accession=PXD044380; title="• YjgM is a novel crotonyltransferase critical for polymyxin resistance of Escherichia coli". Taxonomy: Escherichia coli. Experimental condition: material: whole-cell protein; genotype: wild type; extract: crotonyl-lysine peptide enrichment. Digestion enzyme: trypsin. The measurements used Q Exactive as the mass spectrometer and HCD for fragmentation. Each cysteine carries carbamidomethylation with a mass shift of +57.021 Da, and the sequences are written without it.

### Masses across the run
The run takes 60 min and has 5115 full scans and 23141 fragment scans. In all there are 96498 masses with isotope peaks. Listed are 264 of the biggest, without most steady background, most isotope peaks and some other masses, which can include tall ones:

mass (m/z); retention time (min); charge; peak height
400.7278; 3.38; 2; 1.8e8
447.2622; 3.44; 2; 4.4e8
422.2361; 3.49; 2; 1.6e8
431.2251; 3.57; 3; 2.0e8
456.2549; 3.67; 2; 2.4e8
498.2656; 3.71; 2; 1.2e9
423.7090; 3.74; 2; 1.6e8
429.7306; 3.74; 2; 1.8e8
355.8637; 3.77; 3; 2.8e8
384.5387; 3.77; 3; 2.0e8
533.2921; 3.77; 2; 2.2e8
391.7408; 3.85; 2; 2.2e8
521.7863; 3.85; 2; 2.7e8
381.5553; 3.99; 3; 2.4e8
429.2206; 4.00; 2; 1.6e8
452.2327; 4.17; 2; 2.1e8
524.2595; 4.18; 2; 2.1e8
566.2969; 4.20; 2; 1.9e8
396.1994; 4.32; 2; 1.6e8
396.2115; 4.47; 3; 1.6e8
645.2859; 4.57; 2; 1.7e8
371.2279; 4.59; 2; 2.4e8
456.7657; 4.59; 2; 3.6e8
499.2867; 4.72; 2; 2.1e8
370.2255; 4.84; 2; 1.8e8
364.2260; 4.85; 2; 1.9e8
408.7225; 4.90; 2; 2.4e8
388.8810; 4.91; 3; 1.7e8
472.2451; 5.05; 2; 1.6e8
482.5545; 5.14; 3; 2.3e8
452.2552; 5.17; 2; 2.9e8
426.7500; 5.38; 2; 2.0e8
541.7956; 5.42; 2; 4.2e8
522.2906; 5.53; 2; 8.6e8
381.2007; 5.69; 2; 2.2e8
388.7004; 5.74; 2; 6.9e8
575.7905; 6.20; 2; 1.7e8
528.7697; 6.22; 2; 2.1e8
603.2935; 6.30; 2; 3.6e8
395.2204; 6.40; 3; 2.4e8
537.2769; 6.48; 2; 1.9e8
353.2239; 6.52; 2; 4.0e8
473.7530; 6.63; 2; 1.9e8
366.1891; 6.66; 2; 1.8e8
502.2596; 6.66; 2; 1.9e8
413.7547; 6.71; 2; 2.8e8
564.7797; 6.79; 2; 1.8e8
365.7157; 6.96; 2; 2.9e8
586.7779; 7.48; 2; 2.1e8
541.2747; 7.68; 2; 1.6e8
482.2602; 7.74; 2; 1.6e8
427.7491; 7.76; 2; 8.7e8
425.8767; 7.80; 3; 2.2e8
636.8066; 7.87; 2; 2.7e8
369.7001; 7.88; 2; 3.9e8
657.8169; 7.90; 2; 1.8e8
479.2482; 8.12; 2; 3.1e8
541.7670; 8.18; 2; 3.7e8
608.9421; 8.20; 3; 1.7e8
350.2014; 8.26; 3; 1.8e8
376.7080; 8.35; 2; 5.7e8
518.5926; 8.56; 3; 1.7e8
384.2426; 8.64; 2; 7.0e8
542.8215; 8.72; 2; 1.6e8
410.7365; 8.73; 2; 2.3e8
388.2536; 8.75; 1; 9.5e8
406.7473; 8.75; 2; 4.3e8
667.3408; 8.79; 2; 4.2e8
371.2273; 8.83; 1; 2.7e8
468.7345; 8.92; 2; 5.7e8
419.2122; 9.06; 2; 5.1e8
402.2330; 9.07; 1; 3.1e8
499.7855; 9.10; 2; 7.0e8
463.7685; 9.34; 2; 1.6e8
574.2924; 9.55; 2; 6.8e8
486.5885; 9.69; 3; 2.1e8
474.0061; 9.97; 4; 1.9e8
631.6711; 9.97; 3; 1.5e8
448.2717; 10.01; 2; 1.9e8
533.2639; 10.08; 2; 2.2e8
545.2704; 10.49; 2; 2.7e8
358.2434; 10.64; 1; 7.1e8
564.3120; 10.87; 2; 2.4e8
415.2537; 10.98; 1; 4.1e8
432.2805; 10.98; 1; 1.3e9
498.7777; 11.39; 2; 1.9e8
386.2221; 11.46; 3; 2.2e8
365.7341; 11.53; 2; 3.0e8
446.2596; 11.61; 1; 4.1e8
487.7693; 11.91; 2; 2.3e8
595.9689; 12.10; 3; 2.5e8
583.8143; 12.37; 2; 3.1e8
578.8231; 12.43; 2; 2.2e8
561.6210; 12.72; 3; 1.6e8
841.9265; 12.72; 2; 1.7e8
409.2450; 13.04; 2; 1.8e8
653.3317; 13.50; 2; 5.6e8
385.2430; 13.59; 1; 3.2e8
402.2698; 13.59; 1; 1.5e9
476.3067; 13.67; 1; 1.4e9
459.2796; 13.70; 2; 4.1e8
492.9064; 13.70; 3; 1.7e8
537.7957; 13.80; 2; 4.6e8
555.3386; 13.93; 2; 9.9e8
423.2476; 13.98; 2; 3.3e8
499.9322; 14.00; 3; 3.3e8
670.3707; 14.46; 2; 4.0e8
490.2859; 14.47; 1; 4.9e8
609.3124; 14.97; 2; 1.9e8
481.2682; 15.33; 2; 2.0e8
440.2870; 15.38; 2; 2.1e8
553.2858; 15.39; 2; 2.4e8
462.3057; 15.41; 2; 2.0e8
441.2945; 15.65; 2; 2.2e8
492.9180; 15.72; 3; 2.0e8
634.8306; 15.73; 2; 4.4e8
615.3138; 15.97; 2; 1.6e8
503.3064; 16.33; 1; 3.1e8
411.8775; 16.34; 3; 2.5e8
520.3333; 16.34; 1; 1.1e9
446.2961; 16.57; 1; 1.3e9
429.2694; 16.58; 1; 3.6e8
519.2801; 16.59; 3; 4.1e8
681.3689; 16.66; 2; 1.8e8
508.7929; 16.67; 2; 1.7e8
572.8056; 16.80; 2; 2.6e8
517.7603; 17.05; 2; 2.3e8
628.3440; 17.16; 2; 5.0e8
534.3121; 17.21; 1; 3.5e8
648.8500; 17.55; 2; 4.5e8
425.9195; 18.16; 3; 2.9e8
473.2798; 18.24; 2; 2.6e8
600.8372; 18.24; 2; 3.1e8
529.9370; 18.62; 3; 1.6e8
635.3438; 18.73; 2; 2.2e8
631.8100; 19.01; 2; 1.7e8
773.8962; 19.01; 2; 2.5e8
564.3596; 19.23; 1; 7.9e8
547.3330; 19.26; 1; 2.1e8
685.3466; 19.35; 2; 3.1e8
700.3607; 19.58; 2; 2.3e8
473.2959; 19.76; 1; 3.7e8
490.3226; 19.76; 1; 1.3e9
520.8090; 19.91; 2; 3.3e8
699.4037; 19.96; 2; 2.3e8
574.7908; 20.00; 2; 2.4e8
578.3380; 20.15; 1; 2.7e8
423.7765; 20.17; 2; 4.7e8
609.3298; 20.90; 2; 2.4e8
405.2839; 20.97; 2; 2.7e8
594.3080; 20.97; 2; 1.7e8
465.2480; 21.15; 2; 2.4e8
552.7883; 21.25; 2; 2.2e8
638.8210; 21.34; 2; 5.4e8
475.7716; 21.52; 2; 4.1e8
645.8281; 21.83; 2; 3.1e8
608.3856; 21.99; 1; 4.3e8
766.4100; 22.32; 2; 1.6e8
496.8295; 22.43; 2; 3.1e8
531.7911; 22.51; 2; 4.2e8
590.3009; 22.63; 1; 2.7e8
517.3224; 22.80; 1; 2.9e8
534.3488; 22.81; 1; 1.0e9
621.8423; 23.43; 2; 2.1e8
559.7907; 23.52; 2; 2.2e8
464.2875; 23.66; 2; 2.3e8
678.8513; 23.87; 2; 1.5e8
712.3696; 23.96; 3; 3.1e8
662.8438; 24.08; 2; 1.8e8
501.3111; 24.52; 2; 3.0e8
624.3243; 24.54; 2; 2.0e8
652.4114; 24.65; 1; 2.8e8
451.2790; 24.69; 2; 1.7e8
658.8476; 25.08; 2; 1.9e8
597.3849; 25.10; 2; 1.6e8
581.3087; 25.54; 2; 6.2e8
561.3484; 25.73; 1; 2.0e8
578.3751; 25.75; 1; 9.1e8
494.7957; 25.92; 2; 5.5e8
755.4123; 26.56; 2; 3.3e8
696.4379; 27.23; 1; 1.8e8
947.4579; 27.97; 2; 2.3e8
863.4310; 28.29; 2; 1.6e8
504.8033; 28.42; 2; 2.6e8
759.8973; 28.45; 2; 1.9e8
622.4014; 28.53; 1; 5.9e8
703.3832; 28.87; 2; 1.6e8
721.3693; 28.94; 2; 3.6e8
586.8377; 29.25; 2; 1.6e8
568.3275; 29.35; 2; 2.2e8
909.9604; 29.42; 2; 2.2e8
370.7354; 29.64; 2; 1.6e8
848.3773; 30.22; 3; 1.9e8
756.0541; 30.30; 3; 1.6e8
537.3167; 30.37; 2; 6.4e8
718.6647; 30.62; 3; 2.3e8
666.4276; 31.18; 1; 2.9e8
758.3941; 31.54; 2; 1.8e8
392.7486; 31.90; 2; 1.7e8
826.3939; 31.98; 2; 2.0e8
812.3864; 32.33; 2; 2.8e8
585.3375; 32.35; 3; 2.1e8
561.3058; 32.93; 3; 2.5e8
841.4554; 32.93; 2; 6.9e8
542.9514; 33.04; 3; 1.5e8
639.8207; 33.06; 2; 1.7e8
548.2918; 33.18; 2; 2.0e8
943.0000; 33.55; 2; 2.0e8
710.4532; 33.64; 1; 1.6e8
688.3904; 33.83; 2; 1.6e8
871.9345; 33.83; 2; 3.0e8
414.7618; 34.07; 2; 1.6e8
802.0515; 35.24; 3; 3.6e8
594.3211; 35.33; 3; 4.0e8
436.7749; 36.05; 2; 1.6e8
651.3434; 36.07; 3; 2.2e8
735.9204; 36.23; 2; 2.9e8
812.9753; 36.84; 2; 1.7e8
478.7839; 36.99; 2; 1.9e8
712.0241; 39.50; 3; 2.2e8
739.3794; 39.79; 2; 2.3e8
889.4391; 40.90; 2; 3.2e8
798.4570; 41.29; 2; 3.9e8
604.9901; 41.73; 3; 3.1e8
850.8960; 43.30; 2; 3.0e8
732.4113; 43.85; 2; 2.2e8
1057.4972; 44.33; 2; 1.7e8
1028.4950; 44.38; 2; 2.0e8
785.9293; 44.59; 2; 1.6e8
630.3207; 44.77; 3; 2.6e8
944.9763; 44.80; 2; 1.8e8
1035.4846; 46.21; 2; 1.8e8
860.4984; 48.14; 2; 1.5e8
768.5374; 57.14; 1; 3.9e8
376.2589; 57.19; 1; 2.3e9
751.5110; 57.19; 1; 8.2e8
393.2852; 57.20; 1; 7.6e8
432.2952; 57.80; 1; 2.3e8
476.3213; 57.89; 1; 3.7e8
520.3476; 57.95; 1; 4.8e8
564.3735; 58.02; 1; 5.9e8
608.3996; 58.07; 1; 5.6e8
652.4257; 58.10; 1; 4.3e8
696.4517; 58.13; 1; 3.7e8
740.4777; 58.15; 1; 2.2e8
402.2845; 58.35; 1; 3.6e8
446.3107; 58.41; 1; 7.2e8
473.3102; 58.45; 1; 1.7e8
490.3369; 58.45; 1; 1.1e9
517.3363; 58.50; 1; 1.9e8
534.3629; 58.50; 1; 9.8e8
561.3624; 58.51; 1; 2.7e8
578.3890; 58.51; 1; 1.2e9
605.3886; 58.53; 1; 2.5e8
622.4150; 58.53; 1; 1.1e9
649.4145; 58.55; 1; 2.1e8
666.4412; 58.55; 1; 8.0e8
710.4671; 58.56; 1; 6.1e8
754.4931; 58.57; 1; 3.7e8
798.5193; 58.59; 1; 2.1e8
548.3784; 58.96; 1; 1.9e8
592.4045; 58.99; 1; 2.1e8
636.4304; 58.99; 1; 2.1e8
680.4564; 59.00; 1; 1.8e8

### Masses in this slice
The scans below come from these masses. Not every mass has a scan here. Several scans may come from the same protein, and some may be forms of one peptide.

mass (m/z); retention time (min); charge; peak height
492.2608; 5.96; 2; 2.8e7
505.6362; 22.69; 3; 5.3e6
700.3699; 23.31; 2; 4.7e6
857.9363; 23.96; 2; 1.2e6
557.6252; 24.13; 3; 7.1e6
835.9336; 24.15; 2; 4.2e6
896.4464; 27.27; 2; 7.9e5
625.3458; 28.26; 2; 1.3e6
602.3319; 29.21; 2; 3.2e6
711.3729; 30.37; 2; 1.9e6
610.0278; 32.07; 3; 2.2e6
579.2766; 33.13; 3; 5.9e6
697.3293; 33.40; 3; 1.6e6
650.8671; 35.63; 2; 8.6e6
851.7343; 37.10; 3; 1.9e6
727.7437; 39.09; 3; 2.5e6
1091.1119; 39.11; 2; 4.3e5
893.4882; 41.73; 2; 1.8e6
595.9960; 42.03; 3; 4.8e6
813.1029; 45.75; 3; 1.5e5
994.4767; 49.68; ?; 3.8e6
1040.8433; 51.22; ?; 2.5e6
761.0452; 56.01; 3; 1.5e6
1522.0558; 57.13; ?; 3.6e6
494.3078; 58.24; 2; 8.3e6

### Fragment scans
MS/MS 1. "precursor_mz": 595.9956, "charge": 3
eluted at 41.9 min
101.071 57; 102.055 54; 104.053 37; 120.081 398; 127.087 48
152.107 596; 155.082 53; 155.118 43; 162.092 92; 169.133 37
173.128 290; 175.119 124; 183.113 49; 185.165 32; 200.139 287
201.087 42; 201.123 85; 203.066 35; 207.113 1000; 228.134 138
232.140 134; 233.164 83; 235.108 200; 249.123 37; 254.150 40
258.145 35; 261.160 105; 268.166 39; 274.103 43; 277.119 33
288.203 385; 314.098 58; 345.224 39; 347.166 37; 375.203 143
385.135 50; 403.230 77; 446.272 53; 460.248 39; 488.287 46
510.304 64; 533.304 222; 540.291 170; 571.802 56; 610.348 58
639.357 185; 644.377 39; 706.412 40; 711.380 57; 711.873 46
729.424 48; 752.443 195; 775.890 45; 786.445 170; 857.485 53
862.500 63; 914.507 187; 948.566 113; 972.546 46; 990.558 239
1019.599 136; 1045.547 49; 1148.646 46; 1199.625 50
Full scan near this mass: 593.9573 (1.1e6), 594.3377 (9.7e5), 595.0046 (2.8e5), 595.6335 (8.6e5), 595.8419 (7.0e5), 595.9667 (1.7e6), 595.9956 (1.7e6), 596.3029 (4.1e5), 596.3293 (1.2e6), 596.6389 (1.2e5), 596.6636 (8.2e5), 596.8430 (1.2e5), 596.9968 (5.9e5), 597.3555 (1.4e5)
Assignment: NIFLVGPMGAGK[Crotonyl]STIGR
ID confidence: 0.99
Source protein: Shikimate kinase 1 (aroK, P0A6D9)
Peak identities:
175.119  y1
232.140  y2
345.224  y3
446.272  y4
533.304  y5
729.424  y6
786.445  y7
857.485  y8
914.507  y9
1045.547  y10
571.802  y11^2
1199.625  y12
228.134  b2
375.203  b3
488.287  b4
644.377  b6
200.139  a2
254.150  int VGP
104.053  M immonium
120.081  F immonium

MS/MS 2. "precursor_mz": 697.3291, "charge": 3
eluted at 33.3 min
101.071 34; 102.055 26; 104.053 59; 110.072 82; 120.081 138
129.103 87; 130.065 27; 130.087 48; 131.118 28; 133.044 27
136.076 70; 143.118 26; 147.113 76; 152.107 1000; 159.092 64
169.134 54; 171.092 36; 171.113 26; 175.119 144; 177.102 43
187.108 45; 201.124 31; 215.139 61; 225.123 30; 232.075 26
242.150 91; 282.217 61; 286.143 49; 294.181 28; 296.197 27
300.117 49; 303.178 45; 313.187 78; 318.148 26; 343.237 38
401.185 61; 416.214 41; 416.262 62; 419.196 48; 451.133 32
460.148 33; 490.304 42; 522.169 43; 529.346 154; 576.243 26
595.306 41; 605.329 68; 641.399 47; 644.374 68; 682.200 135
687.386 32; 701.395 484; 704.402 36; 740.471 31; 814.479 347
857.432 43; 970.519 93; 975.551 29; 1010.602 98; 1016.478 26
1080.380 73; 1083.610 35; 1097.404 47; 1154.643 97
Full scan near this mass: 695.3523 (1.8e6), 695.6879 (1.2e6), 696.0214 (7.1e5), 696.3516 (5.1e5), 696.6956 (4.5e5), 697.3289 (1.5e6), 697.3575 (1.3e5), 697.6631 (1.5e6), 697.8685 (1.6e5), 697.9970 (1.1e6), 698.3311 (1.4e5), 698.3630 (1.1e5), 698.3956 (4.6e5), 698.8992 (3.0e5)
Assignment: none found

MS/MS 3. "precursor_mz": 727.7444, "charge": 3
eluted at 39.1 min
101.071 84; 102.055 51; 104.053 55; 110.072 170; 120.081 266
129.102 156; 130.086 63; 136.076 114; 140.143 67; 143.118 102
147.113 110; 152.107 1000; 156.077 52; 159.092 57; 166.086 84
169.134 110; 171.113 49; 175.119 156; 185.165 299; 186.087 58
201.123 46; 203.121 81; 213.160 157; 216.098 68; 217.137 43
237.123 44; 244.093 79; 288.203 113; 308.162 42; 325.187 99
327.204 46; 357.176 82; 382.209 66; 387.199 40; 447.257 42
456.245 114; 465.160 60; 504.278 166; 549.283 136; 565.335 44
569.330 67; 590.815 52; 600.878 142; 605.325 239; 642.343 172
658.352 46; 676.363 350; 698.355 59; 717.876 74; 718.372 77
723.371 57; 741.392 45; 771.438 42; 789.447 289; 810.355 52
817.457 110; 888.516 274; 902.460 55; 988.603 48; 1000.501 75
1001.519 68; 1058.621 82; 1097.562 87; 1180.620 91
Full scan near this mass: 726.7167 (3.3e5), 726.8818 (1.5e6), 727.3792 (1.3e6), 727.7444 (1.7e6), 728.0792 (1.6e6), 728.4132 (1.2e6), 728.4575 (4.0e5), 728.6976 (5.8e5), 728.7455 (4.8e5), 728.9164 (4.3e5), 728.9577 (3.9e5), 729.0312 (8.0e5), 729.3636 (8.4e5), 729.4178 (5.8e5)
Assignment: VINELTEK[Crotonyl]QGIVLATGGGSVK
ID confidence: 0.99
Source protein: Shikimate kinase 1 (aroK, P0A6D9)
Peak identities:
147.113  y1
447.257  y5
504.278  y6
605.325  y7
676.363  y8
789.447  y9
888.516  y10
1058.621  y12
213.160  b2
327.204  b3
456.245  b4
569.330  b5
1180.620  b10
590.815  b10^2
129.102  y1-H2O
130.086  y1-NH3
658.352  y8-H2O
771.438  y9-H2O
185.165  a2
216.098  int TGG
357.176  int INE
382.209  int K[Crotonyl]QG
101.071  Q immonium
102.055  E immonium

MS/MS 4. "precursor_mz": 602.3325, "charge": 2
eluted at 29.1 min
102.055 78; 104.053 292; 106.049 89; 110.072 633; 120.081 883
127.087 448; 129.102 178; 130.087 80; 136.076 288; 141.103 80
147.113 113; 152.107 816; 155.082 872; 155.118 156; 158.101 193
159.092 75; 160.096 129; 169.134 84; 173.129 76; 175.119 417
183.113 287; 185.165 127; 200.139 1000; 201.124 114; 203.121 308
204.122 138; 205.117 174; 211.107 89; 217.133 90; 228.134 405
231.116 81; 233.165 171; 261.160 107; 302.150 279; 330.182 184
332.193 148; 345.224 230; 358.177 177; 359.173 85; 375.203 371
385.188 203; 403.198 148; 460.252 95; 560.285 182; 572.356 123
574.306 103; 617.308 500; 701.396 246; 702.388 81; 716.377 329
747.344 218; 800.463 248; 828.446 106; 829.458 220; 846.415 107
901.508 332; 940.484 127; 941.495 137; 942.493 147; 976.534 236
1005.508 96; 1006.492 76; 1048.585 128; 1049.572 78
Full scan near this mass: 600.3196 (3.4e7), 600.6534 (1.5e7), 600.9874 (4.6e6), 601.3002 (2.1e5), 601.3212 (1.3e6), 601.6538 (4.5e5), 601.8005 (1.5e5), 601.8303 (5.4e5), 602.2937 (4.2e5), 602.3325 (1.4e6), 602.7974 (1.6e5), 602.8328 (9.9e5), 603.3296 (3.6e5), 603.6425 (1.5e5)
Relative to scan 1, this peptide measures about 582.31 Da lighter. Shared peaks include that scan's b2 and b3. Shifted by that mass: that scan's y6 to 147.113 (y1 here), y9 to 332.193 (y4 here), y12 to 617.308 (y7 here).
Assignment: NIFLVGPMGAGK
ID confidence: 0.99
Source protein: Shikimate kinase 1 (aroK, P0A6D9)
Peak identities:
147.113  y1
332.193  y4
560.285  y6
617.308  y7
716.377  y8
829.458  y9
976.534  y10
228.134  b2
375.203  b3
129.102  y1-H2O
130.087  y1-NH3
211.107  b2-NH3
358.177  b3-NH3
200.139  a2
385.188  int VGPM
104.053  M immonium
120.081  F immonium

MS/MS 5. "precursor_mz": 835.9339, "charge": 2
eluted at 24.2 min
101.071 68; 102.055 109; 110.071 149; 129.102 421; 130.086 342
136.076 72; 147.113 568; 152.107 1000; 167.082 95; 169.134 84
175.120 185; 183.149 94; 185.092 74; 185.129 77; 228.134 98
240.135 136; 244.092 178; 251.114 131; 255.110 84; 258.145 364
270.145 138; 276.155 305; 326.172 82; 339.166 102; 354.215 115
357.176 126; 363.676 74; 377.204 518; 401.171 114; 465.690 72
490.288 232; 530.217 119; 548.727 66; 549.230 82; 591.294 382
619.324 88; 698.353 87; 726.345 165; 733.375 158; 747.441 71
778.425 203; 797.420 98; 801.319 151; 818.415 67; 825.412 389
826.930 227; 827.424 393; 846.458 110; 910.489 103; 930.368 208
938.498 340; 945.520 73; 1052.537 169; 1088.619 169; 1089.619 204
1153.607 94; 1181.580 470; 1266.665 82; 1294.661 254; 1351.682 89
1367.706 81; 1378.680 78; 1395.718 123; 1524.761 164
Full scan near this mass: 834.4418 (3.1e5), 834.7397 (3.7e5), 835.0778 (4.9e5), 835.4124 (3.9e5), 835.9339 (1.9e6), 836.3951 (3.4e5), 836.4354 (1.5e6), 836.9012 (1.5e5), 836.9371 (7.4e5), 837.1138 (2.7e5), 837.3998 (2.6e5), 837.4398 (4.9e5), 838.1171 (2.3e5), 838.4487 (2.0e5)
Assignment: DREEK[Crotonyl]VINELTEK
ID confidence: 0.99
Source protein: Shikimate kinase 1 (aroK, P0A6D9)
Peak identities:
147.113  y1
276.155  y2
377.204  y3
490.288  y4
619.324  y5
733.375  y6
846.458  y7
945.520  y8
778.425  y12^2
401.171  b3
530.217  b4
726.345  b5
825.412  b6
938.498  b7
1052.537  b8
1181.580  b9
591.294  b9^2
1294.661  b10
1395.718  b11
698.353  b11^2
1524.761  b12
129.102  y1-H2O
130.086  y1-NH3
258.145  y2-H2O
255.110  b2-NH3
1378.680  b11-NH3
797.420  a6
1266.665  a10
826.930  parent-H2O^2
827.424  parent-NH3^2
228.134  int IN
244.092  int NE
326.172  int EK[Crotonyl]
339.166  int INE-H2O
357.176  int INE
102.055  E immonium

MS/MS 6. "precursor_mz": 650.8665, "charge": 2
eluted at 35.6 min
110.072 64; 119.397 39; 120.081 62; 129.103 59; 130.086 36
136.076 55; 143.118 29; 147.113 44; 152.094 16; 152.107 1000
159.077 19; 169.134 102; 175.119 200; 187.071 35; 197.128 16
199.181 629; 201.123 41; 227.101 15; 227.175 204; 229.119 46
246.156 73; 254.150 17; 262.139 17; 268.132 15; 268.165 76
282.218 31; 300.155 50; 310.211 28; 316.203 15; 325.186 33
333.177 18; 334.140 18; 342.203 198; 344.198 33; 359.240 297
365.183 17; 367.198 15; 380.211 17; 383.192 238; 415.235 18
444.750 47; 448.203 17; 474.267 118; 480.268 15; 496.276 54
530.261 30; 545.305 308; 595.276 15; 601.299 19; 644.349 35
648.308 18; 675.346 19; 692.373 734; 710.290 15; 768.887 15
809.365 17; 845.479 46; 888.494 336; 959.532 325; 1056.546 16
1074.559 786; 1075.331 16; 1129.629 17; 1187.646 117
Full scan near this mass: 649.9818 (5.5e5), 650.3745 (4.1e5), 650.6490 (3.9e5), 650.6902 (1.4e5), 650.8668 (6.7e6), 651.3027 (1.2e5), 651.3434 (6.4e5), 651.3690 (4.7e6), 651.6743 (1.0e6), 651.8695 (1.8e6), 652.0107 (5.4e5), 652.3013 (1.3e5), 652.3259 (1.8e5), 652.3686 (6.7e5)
Assignment: ILDAK[Crotonyl]FADIAR
ID confidence: 0.99
Source protein: Cys-tRNA(Pro)/Cys-tRNA(Cys) deacylase YbaK (ybaK, P0AAR3)
Peak identities:
175.119  y1
246.156  y2
359.240  y3
474.267  y4
545.305  y5
692.373  y6
888.494  y7
444.750  y7^2
959.532  y8
480.268  y8^2
1074.559  y9
1187.646  y10
227.175  b2
342.203  b3
675.346  y6-NH3
1056.546  y9-H2O
199.181  a2
159.077  int DA-CO
187.071  int DA
201.123  int LD-CO
229.119  int LD
268.165  int AK[Crotonyl]
300.155  int LDA
316.203  int K[Crotonyl]F-CO
334.140  int FAD
344.198  int K[Crotonyl]F
383.192  int DAK[Crotonyl]
415.235  int AK[Crotonyl]F
496.276  int LDAK[Crotonyl]
530.261  int DAK[Crotonyl]F
120.081  F immonium

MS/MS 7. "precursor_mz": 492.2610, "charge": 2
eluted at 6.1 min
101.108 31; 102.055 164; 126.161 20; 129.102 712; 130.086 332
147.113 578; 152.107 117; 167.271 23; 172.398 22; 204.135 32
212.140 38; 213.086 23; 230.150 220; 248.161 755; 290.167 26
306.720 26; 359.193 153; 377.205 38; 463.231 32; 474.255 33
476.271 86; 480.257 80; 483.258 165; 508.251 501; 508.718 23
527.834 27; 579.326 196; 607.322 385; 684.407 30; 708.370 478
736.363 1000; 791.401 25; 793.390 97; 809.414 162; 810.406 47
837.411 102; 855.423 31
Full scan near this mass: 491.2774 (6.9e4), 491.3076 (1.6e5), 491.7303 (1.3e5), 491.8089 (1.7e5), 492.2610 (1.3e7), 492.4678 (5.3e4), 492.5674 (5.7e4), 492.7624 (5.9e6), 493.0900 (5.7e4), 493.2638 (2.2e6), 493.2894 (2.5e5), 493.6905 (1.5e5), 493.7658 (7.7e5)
Assignment: none found

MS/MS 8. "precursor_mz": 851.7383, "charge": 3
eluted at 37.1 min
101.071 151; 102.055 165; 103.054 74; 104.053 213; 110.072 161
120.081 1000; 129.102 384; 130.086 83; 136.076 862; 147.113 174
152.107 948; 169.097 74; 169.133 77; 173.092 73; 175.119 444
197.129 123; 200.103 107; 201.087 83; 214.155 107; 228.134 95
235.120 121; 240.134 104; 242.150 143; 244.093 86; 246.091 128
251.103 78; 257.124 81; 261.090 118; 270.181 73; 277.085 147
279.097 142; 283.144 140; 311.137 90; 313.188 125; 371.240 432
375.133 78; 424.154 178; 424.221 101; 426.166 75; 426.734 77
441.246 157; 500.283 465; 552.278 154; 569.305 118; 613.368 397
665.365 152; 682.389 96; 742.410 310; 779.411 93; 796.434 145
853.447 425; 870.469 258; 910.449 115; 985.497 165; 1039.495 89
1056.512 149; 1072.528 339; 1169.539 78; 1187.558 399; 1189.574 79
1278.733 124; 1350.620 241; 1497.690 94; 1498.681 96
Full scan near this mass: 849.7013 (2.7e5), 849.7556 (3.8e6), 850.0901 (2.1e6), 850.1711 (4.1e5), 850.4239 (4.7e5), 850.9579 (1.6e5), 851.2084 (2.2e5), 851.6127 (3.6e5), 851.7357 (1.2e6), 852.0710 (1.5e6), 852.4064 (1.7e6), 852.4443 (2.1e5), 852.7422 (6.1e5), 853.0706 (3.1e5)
Assignment: QLAQQLNMEFYDSDQEIEK[Crotonyl]R
ID confidence: 0.99
Source protein: Shikimate kinase 1 (aroK, P0A6D9)
Peak identities:
175.119  y1
371.240  y2
500.283  y3
613.368  y4
742.410  y5
870.469  y6
985.497  y7
1072.528  y8
1187.558  y9
1350.620  y10
1497.690  y11
242.150  b2
313.188  b3
441.246  b4
569.305  b5
682.389  b6
796.434  b7
1056.512  b9
853.447  y6-NH3
426.734  y6-H2O^2
1169.539  y9-H2O
424.221  b4-NH3
552.278  b5-NH3
665.365  b6-NH3
779.411  b7-NH3
910.449  b8-NH3
1039.495  b9-NH3
101.071  a1
214.155  a2
200.103  int AQ
228.134  int LN
244.093  int DQ
246.091  int NM
251.103  int YD-CO
257.124  int QQ
261.090  int ME
279.097  int YD
283.144  int FY-CO
311.137  int FY
375.133  int NME
426.166  int FYD
102.055  E immonium
104.053  M immonium
120.081  F immonium
136.076  Y immonium
1498.681  y11 isotope

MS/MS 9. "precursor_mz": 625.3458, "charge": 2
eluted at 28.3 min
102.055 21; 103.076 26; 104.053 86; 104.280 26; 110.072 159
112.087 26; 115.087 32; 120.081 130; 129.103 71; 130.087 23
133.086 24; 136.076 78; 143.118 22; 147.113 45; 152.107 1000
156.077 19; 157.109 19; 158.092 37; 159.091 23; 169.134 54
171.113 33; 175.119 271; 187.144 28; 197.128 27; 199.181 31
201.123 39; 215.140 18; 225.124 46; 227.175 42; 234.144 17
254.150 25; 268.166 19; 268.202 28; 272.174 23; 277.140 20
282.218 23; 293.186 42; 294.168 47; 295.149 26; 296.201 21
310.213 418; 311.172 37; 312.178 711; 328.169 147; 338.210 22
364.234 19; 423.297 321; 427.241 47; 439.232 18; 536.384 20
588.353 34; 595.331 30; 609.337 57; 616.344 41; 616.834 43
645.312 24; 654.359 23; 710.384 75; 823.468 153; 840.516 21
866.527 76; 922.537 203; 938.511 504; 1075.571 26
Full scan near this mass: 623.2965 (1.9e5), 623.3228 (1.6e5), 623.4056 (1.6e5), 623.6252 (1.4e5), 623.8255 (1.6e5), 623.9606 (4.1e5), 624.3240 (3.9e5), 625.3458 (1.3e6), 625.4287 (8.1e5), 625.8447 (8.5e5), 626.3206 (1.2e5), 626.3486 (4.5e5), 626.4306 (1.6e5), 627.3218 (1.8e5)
Assignment: MK[Crotonyl]VLTGIYTR
ID confidence: 0.90
Source protein: Ribose import ATP-binding protein RbsA 1 (rbsA1, Q8XAW7) (or a close relative)
Peak identities:
175.119  y1
439.232  y3
609.337  y5
710.384  y6
823.468  y7
922.537  y8
328.169  b2
427.241  b3
157.109  y1-H2O
158.092  y1-NH3
616.344  parent-H2O^2
616.834  parent-NH3^2
104.053  M immonium
112.087  R-NH3 immonium
136.076  Y immonium

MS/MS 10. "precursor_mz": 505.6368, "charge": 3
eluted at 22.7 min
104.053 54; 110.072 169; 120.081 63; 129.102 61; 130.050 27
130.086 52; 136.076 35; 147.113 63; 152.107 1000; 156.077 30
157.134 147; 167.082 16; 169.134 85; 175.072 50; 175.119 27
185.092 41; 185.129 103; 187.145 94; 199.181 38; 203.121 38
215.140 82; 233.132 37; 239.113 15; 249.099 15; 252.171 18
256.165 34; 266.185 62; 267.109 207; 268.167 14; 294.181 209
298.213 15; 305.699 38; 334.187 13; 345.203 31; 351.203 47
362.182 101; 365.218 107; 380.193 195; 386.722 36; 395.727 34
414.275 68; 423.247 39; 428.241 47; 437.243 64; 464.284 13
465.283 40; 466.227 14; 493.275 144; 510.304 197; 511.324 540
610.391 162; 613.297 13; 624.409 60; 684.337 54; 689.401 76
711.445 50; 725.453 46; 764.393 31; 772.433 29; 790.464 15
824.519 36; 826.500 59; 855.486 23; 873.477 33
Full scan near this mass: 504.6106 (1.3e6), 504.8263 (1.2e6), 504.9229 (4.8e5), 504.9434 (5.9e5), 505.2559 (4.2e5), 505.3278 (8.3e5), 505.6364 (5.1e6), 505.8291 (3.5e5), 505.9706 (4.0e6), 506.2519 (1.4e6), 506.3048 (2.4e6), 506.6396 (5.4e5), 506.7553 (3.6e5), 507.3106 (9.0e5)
Assignment: not identified

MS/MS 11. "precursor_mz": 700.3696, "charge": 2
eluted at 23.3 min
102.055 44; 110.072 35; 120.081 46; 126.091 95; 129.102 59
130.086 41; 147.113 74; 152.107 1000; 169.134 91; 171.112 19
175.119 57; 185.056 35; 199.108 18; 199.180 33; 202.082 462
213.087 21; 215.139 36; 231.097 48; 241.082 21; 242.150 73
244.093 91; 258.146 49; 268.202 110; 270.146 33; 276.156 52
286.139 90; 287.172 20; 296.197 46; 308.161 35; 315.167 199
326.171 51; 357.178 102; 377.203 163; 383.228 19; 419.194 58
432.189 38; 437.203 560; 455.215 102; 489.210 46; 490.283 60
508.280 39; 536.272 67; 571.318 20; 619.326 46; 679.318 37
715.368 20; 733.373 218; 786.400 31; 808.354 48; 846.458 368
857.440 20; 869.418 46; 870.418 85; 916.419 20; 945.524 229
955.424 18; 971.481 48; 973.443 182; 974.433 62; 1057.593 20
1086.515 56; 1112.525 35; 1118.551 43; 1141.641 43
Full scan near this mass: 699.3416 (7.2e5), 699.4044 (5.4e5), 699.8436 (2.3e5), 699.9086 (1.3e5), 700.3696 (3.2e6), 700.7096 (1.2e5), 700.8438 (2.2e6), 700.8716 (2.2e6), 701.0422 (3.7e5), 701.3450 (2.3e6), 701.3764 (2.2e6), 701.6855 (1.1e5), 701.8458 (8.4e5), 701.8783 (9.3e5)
Relative to scan 5, this peptide measures about 271.13 Da lighter. Recurring here: that scan's y1, y2, y3, y4, y5, y6, y7 and y8. Shifted by that mass: that scan's b5 to 455.215 (b3 here).
Assignment: EEK[Crotonyl]VINELTEK
ID confidence: 0.99
Source protein: Shikimate kinase 1 (aroK, P0A6D9)
Peak identities:
147.113  y1
276.156  y2
377.203  y3
490.283  y4
619.326  y5
733.373  y6
846.458  y7
945.524  y8
1141.641  y9
455.215  b3
129.102  y1-H2O
130.086  y1-NH3
258.146  y2-H2O
715.368  y6-H2O
241.082  b2-H2O
437.203  b3-H2O
536.272  b4-H2O
102.055  a1
231.097  a2
357.178  int INE

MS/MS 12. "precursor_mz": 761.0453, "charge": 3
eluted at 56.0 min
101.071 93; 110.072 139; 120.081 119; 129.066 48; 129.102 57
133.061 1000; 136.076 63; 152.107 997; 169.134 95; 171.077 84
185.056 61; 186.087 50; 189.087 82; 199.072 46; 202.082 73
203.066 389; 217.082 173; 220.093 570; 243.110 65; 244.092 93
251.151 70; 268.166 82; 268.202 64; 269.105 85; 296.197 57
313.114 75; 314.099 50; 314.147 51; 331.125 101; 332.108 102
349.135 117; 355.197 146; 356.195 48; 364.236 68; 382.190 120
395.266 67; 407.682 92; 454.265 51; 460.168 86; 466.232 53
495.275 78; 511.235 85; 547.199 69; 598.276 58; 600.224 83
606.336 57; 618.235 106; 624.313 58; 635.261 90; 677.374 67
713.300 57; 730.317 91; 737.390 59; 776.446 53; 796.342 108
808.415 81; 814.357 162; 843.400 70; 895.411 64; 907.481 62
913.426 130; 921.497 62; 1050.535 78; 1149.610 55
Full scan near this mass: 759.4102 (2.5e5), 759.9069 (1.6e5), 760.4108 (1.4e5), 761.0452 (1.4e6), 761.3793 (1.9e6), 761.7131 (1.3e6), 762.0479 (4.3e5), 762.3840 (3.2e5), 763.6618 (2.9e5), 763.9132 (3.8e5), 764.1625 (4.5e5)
Assignment: TDDQSAK[Crotonyl]VVANQIIHMLESN
ID confidence: 0.99
Source protein: Shikimate kinase 1 (aroK, P0A6D9)
Peak identities:
133.061  y1
220.093  y2
349.135  y3
730.317  y6
843.400  y7
217.082  b2
332.108  b3
460.168  b4
547.199  b5
618.235  b6
814.357  b7
407.682  b7^2
913.426  b8
202.082  y2-H2O
203.066  y2-NH3
331.125  y3-H2O
199.072  b2-H2O
314.099  b3-H2O
600.224  b6-H2O
796.342  b7-H2O
895.411  b8-H2O
189.087  a2
186.087  int AN
243.110  int NQ
244.092  int DQ
251.151  int IH
268.166  int AK[Crotonyl]
268.202  int K[Crotonyl]V-CO
269.105  int HM
296.197  int K[Crotonyl]V
314.147  int ANQ
355.197  int SAK[Crotonyl]
356.195  int NQI
364.236  int IIH
382.190  int IHM
395.266  int K[Crotonyl]VV
454.265  int SAK[Crotonyl]V
495.275  int IIHM
511.235  int HMLE
101.071  Q immonium
110.072  H immonium

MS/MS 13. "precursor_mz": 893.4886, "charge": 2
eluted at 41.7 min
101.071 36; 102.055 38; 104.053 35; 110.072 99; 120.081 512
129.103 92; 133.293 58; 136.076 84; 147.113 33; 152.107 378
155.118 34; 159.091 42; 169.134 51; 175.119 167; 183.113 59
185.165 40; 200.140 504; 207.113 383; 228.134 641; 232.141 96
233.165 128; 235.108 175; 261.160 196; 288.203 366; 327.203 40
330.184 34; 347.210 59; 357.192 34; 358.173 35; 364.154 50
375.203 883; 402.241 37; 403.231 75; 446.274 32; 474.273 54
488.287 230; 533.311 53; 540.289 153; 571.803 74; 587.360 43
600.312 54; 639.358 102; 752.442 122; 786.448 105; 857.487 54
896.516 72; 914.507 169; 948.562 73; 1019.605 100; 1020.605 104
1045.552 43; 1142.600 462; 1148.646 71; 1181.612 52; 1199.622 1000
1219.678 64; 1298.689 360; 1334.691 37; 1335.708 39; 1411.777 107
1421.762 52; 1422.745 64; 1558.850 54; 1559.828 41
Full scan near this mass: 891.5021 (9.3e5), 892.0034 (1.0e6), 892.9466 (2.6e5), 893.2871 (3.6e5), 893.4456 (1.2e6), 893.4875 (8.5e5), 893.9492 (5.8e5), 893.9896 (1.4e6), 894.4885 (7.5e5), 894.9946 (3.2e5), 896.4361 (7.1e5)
Same neutral mass as scan 1, in a different charge state and at about the same time. Shared peaks include scan 1's y2, y4, y7, y8, y9, y10, y11^2 and y12.
Assignment: NIFLVGPMGAGK[Crotonyl]STIGR
ID confidence: 0.99
Source protein: Shikimate kinase 1 (aroK, P0A6D9)
Peak identities:
175.119  y1
232.141  y2
446.274  y4
786.448  y7
857.487  y8
914.507  y9
1045.552  y10
1142.600  y11
571.803  y11^2
1199.622  y12
600.312  y12^2
1298.689  y13
1411.777  y14
1558.850  y15
228.134  b2
375.203  b3
488.287  b4
587.360  b5
1181.612  y12-H2O
357.192  b3-H2O
358.173  b3-NH3
200.140  a2
347.210  a3
233.165  int IF-CO
261.160  int IF
104.053  M immonium
120.081  F immonium

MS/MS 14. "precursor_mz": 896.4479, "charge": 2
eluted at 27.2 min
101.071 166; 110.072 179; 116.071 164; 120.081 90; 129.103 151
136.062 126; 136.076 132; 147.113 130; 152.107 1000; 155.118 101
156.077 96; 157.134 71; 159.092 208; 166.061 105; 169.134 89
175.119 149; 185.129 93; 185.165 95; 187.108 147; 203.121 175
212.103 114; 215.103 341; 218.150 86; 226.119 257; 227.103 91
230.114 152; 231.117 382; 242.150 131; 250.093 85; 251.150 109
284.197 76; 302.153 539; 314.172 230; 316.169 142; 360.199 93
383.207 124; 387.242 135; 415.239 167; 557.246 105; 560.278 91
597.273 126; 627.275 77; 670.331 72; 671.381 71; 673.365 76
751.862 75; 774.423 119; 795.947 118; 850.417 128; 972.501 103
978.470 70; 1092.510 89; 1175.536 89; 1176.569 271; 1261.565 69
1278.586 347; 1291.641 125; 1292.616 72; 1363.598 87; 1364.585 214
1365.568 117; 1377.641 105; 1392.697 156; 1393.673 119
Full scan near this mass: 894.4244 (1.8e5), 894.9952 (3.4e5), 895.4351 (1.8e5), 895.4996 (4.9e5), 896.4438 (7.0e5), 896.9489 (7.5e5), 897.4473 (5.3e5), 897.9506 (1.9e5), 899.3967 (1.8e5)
Assignment: VMALVGENGAGK[Crotonyl]STMMK
ID confidence: 0.99
Source protein: Ribose import ATP-binding protein RbsA 1 (rbsA1, Q8XAW7) (or a close relative)
Peak identities:
147.113  y1
597.273  y5
850.417  y7
978.470  y9
1092.510  y10
1278.586  y12
1377.641  y13
231.117  b2
302.153  b3
415.239  b4
129.103  y1-H2O
1261.565  y12-NH3
203.121  a2
387.242  a4
284.197  int ALV
316.169  int MAL

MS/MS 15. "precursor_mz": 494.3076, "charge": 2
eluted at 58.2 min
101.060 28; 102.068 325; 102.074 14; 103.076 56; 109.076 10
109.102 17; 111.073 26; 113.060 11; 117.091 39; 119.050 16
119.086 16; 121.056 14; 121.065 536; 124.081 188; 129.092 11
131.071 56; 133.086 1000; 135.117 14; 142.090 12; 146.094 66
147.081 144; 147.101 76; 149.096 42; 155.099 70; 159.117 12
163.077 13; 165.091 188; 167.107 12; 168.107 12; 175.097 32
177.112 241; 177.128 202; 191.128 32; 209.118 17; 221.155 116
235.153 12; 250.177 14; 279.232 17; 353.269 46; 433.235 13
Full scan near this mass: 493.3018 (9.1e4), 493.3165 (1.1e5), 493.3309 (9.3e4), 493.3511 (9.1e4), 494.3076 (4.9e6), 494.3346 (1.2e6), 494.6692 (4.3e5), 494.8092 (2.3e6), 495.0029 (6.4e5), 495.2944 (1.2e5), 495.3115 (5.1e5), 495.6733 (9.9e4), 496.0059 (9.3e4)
Assignment: no peptide assigned

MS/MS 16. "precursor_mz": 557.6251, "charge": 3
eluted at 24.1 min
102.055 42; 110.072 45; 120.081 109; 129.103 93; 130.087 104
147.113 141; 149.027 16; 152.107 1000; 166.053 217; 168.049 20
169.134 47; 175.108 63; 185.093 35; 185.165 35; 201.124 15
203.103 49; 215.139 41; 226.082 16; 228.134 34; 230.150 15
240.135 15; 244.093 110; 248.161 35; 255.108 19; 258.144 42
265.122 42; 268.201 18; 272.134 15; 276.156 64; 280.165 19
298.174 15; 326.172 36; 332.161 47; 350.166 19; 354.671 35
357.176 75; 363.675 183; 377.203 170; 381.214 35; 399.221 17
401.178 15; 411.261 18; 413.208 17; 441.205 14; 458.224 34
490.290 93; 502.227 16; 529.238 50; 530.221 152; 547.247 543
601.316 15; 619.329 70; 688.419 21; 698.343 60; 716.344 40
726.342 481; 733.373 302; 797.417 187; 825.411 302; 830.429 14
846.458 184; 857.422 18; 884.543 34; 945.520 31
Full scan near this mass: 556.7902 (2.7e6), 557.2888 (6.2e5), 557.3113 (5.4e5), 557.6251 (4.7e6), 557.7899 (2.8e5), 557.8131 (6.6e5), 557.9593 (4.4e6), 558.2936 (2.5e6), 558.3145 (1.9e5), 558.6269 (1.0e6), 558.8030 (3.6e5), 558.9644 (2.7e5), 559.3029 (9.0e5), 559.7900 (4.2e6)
Same neutral mass as scan 5, at another charge and at about the same time. The peaks in common include scan 5's y1, y2, y3, y4, y5, y6, y7 and y8.
Assignment: DREEK[Crotonyl]VINELTEK
ID confidence: 0.99
Source protein: Shikimate kinase 1 (aroK, P0A6D9)
Peak identities:
147.113  y1
276.156  y2
377.203  y3
490.290  y4
619.329  y5
733.373  y6
846.458  y7
945.520  y8
272.134  b2
401.178  b3
530.221  b4
726.342  b5
363.675  b5^2
825.411  b6
413.208  b6^2
129.103  y1-H2O
130.087  y1-NH3
258.144  y2-H2O
601.316  y5-H2O
716.344  y6-NH3
255.108  b2-NH3
354.671  b5-H2O^2
502.227  a4
698.343  a5
797.417  a6
215.139  int LT
226.082  int NE-H2O
228.134  int IN
244.093  int NE
298.174  int EK[Crotonyl]-CO
326.172  int EK[Crotonyl]
357.176  int INE
458.224  int NELT
102.055  E immonium

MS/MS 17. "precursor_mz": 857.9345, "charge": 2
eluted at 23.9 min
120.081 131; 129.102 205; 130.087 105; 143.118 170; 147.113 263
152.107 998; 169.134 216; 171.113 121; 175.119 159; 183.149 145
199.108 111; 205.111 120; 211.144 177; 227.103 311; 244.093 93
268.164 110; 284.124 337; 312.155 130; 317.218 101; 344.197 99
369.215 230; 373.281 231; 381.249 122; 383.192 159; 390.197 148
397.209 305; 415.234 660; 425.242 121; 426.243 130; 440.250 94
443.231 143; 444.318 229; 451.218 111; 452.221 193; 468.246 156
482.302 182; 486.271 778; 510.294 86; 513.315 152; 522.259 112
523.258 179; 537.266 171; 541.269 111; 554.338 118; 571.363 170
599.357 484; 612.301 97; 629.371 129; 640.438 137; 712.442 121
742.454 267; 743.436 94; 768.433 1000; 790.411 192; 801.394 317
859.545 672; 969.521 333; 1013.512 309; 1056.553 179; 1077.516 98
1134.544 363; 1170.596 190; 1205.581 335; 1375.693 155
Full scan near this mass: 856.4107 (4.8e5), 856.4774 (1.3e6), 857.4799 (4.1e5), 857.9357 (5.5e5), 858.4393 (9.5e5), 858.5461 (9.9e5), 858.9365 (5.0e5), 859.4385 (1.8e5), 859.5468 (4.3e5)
Assignment: IPEGLAGGTEGK[Crotonyl]FNEK
ID confidence: 0.99
Source protein: Ferrienterobactin receptor (fepA, P05825)
Peak identities:
147.113  y1
390.197  y3
537.266  y4
790.411  y6
1077.516  y9
1134.544  y10
1205.581  y11
1375.693  y13
801.394  y15^2
211.144  b2
397.209  b4
510.294  b5
129.102  y1-H2O
130.087  y1-NH3
183.149  a2
369.215  a4
482.302  a5
284.124  int PEG
383.192  int EGK[Crotonyl]
468.246  int PEGLA
120.081  F immonium

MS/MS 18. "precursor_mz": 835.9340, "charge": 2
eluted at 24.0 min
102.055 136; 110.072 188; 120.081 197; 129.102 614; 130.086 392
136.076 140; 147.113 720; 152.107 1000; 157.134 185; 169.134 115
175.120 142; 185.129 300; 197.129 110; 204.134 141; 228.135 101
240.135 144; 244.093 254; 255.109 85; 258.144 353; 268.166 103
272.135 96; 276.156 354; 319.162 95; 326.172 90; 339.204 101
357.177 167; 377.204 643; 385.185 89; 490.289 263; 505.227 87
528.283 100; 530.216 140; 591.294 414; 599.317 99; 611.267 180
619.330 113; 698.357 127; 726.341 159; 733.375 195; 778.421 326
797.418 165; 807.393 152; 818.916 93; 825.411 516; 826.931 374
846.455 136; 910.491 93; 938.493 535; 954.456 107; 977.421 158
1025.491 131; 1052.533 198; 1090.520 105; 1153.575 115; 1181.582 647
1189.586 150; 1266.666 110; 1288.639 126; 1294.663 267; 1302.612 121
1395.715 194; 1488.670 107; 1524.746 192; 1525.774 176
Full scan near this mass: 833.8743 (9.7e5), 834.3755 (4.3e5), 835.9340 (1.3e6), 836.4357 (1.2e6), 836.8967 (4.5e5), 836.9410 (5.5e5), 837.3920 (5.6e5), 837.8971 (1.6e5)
Same neutral mass as scan 16, in a different charge state and at about the same time. Shared peaks include scan 16's b6, y1, y2, y3, y4, y5, y6 and y7.
Assignment: DREEK[Crotonyl]VINELTEK
ID confidence: 0.99
Source protein: Shikimate kinase 1 (aroK, P0A6D9)
Peak identities:
147.113  y1
276.156  y2
377.204  y3
490.289  y4
619.330  y5
733.375  y6
846.455  y7
778.421  y12^2
272.135  b2
530.216  b4
726.341  b5
825.411  b6
938.493  b7
1052.533  b8
1181.582  b9
591.294  b9^2
1294.663  b10
1395.715  b11
698.357  b11^2
1524.746  b12
129.102  y1-H2O
130.086  y1-NH3
258.144  y2-H2O
255.109  b2-NH3
807.393  b6-H2O
797.418  a6
1266.666  a10
826.931  parent-H2O^2
228.135  int IN
244.093  int NE
326.172  int EK[Crotonyl]
357.177  int INE
102.055  E immonium

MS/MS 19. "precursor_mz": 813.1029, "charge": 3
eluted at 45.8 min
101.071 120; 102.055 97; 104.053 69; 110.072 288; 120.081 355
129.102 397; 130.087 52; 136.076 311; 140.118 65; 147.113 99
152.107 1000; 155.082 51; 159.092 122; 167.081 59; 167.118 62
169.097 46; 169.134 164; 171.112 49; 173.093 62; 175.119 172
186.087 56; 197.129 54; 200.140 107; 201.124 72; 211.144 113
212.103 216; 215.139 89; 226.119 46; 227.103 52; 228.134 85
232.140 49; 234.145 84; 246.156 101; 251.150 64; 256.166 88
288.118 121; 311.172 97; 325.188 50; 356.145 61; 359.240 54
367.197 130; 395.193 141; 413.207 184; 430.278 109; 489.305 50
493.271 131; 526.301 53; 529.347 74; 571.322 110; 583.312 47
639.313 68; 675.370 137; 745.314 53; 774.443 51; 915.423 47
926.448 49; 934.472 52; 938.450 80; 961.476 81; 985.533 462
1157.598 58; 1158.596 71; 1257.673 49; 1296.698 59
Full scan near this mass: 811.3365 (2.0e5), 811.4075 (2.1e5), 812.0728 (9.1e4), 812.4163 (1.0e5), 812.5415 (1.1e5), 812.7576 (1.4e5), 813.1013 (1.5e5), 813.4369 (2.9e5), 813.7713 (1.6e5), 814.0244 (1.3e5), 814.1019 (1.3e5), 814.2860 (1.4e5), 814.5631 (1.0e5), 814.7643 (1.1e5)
Assignment: TPSMEQAIGLLSGGNQQK[Crotonyl]VAIAR
ID confidence: 0.90
Source protein: Ribose import ATP-binding protein RbsA 1 (rbsA1, Q8XAW7) (or a close relative)
Peak identities:
175.119  y1
246.156  y2
359.240  y3
430.278  y4
529.347  y5
1296.698  y12
745.314  b7
915.423  b9
171.112  a2
101.071  Q immonium
102.055  E immonium
104.053  M immonium

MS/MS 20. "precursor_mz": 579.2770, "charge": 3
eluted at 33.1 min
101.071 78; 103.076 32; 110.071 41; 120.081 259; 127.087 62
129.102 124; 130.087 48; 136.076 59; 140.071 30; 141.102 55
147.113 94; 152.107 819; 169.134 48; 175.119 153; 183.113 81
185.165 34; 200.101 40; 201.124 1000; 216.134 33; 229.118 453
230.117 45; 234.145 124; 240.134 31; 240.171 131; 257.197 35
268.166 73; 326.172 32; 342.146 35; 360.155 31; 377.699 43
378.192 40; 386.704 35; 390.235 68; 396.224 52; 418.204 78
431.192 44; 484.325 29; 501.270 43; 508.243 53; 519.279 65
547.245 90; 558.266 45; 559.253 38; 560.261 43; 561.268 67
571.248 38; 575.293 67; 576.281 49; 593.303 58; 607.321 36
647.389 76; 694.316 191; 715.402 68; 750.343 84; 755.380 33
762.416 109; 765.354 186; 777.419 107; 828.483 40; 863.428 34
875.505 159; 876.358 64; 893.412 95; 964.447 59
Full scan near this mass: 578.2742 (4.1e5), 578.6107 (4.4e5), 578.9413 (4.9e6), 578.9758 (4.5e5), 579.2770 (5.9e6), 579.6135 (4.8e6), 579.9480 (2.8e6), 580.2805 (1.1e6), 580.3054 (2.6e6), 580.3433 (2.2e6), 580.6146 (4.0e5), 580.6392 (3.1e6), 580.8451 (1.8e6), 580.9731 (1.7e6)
Assignment: no confident match

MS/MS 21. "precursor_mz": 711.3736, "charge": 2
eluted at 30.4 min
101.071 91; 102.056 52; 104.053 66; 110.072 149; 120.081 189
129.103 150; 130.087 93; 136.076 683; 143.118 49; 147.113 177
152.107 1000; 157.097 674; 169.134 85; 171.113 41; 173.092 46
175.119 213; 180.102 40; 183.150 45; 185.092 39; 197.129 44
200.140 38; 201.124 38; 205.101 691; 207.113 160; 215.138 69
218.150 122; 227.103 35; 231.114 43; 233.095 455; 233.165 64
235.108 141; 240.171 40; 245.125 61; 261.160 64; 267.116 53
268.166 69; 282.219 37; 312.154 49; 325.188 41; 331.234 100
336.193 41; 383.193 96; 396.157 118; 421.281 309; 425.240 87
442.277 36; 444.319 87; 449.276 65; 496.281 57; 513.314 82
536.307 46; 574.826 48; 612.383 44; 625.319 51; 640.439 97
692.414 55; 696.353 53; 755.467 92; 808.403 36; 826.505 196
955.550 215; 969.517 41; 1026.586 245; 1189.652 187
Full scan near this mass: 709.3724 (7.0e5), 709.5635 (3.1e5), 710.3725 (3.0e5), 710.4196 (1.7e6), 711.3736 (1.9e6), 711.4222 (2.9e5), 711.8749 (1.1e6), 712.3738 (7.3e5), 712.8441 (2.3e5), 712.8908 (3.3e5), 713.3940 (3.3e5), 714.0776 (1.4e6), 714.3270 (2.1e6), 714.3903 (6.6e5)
Assignment: TMYAEADK[Crotonyl]LLAK
ID confidence: 0.99
Source protein: Ribose import ATP-binding protein RbsA 1 (rbsA1, Q8XAW7) (or a close relative)
Peak identities:
147.113  y1
218.150  y2
331.234  y3
444.319  y4
640.439  y5
755.467  y6
826.505  y7
955.550  y8
1026.586  y9
1189.652  y10
233.095  b2
396.157  b3
129.103  y1-H2O
130.087  y1-NH3
200.140  y2-H2O
201.124  y2-NH3
205.101  a2
207.113  int YA-CO
235.108  int YA
312.154  int DK[Crotonyl]
383.193  int ADK[Crotonyl]
425.240  int DK[Crotonyl]L
496.281  int ADK[Crotonyl]L
102.056  E immonium
104.053  M immonium
136.076  Y immonium

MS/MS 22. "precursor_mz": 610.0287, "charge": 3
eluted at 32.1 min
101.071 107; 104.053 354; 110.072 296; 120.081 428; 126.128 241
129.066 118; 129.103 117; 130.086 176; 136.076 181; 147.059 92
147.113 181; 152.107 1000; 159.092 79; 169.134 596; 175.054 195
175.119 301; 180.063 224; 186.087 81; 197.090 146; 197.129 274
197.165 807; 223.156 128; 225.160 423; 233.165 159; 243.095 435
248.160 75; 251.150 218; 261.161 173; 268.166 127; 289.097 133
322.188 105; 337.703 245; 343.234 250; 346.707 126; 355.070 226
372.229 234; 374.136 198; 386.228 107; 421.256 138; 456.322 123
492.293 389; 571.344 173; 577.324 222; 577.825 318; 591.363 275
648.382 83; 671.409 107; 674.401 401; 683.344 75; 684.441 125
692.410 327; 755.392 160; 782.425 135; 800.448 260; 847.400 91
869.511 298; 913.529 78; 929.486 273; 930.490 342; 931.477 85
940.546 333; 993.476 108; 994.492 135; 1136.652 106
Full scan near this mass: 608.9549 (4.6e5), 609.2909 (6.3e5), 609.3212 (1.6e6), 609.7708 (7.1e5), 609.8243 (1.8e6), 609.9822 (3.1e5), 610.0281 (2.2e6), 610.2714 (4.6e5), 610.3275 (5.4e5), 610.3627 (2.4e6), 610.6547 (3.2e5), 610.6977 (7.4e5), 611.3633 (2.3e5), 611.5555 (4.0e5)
Assignment: HLAVAVTPVAGQLDLK[Crotonyl]K
ID confidence: 0.99
Source protein: Cys-tRNA(Pro)/Cys-tRNA(Cys) deacylase YbaK (ybaK, P0AAR3)
Peak identities:
147.113  y1
343.234  y2
456.322  y3
571.344  y4
869.511  y7
940.546  y8
251.150  b2
322.188  b3
421.256  b4
492.293  b5
591.363  b6
692.410  b7
346.707  b7^2
129.103  y1-H2O
130.086  y1-NH3
674.401  b7-H2O
337.703  b7-H2O^2
386.228  b8-H2O^2
223.156  a2
268.166  int PVA
101.071  Q immonium
110.072  H immonium

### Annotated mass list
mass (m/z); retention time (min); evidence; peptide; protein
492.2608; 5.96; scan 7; unassigned; -
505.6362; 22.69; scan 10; unassigned; -
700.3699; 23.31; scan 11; EEK[Crotonyl]VINELTEK; aroK
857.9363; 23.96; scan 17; IPEGLAGGTEGK[Crotonyl]FNEK; fepA
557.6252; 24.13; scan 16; DREEK[Crotonyl]VINELTEK; aroK
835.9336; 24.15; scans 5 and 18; DREEK[Crotonyl]VINELTEK; aroK
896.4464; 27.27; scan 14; VMALVGENGAGK[Crotonyl]STMMK; rbsA1 (or a close relative)
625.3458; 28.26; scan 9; MK[Crotonyl]VLTGIYTR; rbsA1 (or a close relative)
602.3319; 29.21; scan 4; NIFLVGPMGAGK; aroK
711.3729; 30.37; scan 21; TMYAEADK[Crotonyl]LLAK; rbsA1 (or a close relative)
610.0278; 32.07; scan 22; HLAVAVTPVAGQLDLK[Crotonyl]K; ybaK
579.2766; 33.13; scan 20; unassigned; -
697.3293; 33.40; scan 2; unassigned; -
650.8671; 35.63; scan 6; ILDAK[Crotonyl]FADIAR; ybaK
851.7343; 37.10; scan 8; QLAQQLNMEFYDSDQEIEK[Crotonyl]R; aroK
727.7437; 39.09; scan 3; VINELTEK[Crotonyl]QGIVLATGGGSVK; aroK
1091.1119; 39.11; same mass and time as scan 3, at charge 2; VINELTEK[Crotonyl]QGIVLATGGGSVK; aroK
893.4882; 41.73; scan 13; NIFLVGPMGAGK[Crotonyl]STIGR; aroK
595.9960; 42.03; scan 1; NIFLVGPMGAGK[Crotonyl]STIGR; aroK
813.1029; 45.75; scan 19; TPSMEQAIGLLSGGNQQK[Crotonyl]VAIAR; rbsA1 (or a close relative)
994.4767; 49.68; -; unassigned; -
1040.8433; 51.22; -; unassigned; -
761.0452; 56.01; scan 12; TDDQSAK[Crotonyl]VVANQIIHMLESN; aroK
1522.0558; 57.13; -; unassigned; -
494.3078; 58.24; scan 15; unassigned; -

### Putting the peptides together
- Scans 1, 3, 4, 5, 8, 11, 12, 13, 16 and 18: 7 peptides of Shikimate kinase 1 (aroK, P0A6D9). These scans cover residues 6-42, 61-86 and 154-173 of its 173 residues.
- Scans 6 and 22: 2 peptides of Cys-tRNA(Pro)/Cys-tRNA(Cys) deacylase YbaK (ybaK, P0AAR3). These scans cover residues 58-74 and 147-157 of its 159 residues.
- Scans 9, 14, 19 and 21: 4 peptides of Ribose import ATP-binding protein RbsA 1 (rbsA1, Q8XAW7). These scans cover residues 32-56, 117-128 and 386-408 of its 501 residues. Each could also come from a close relative.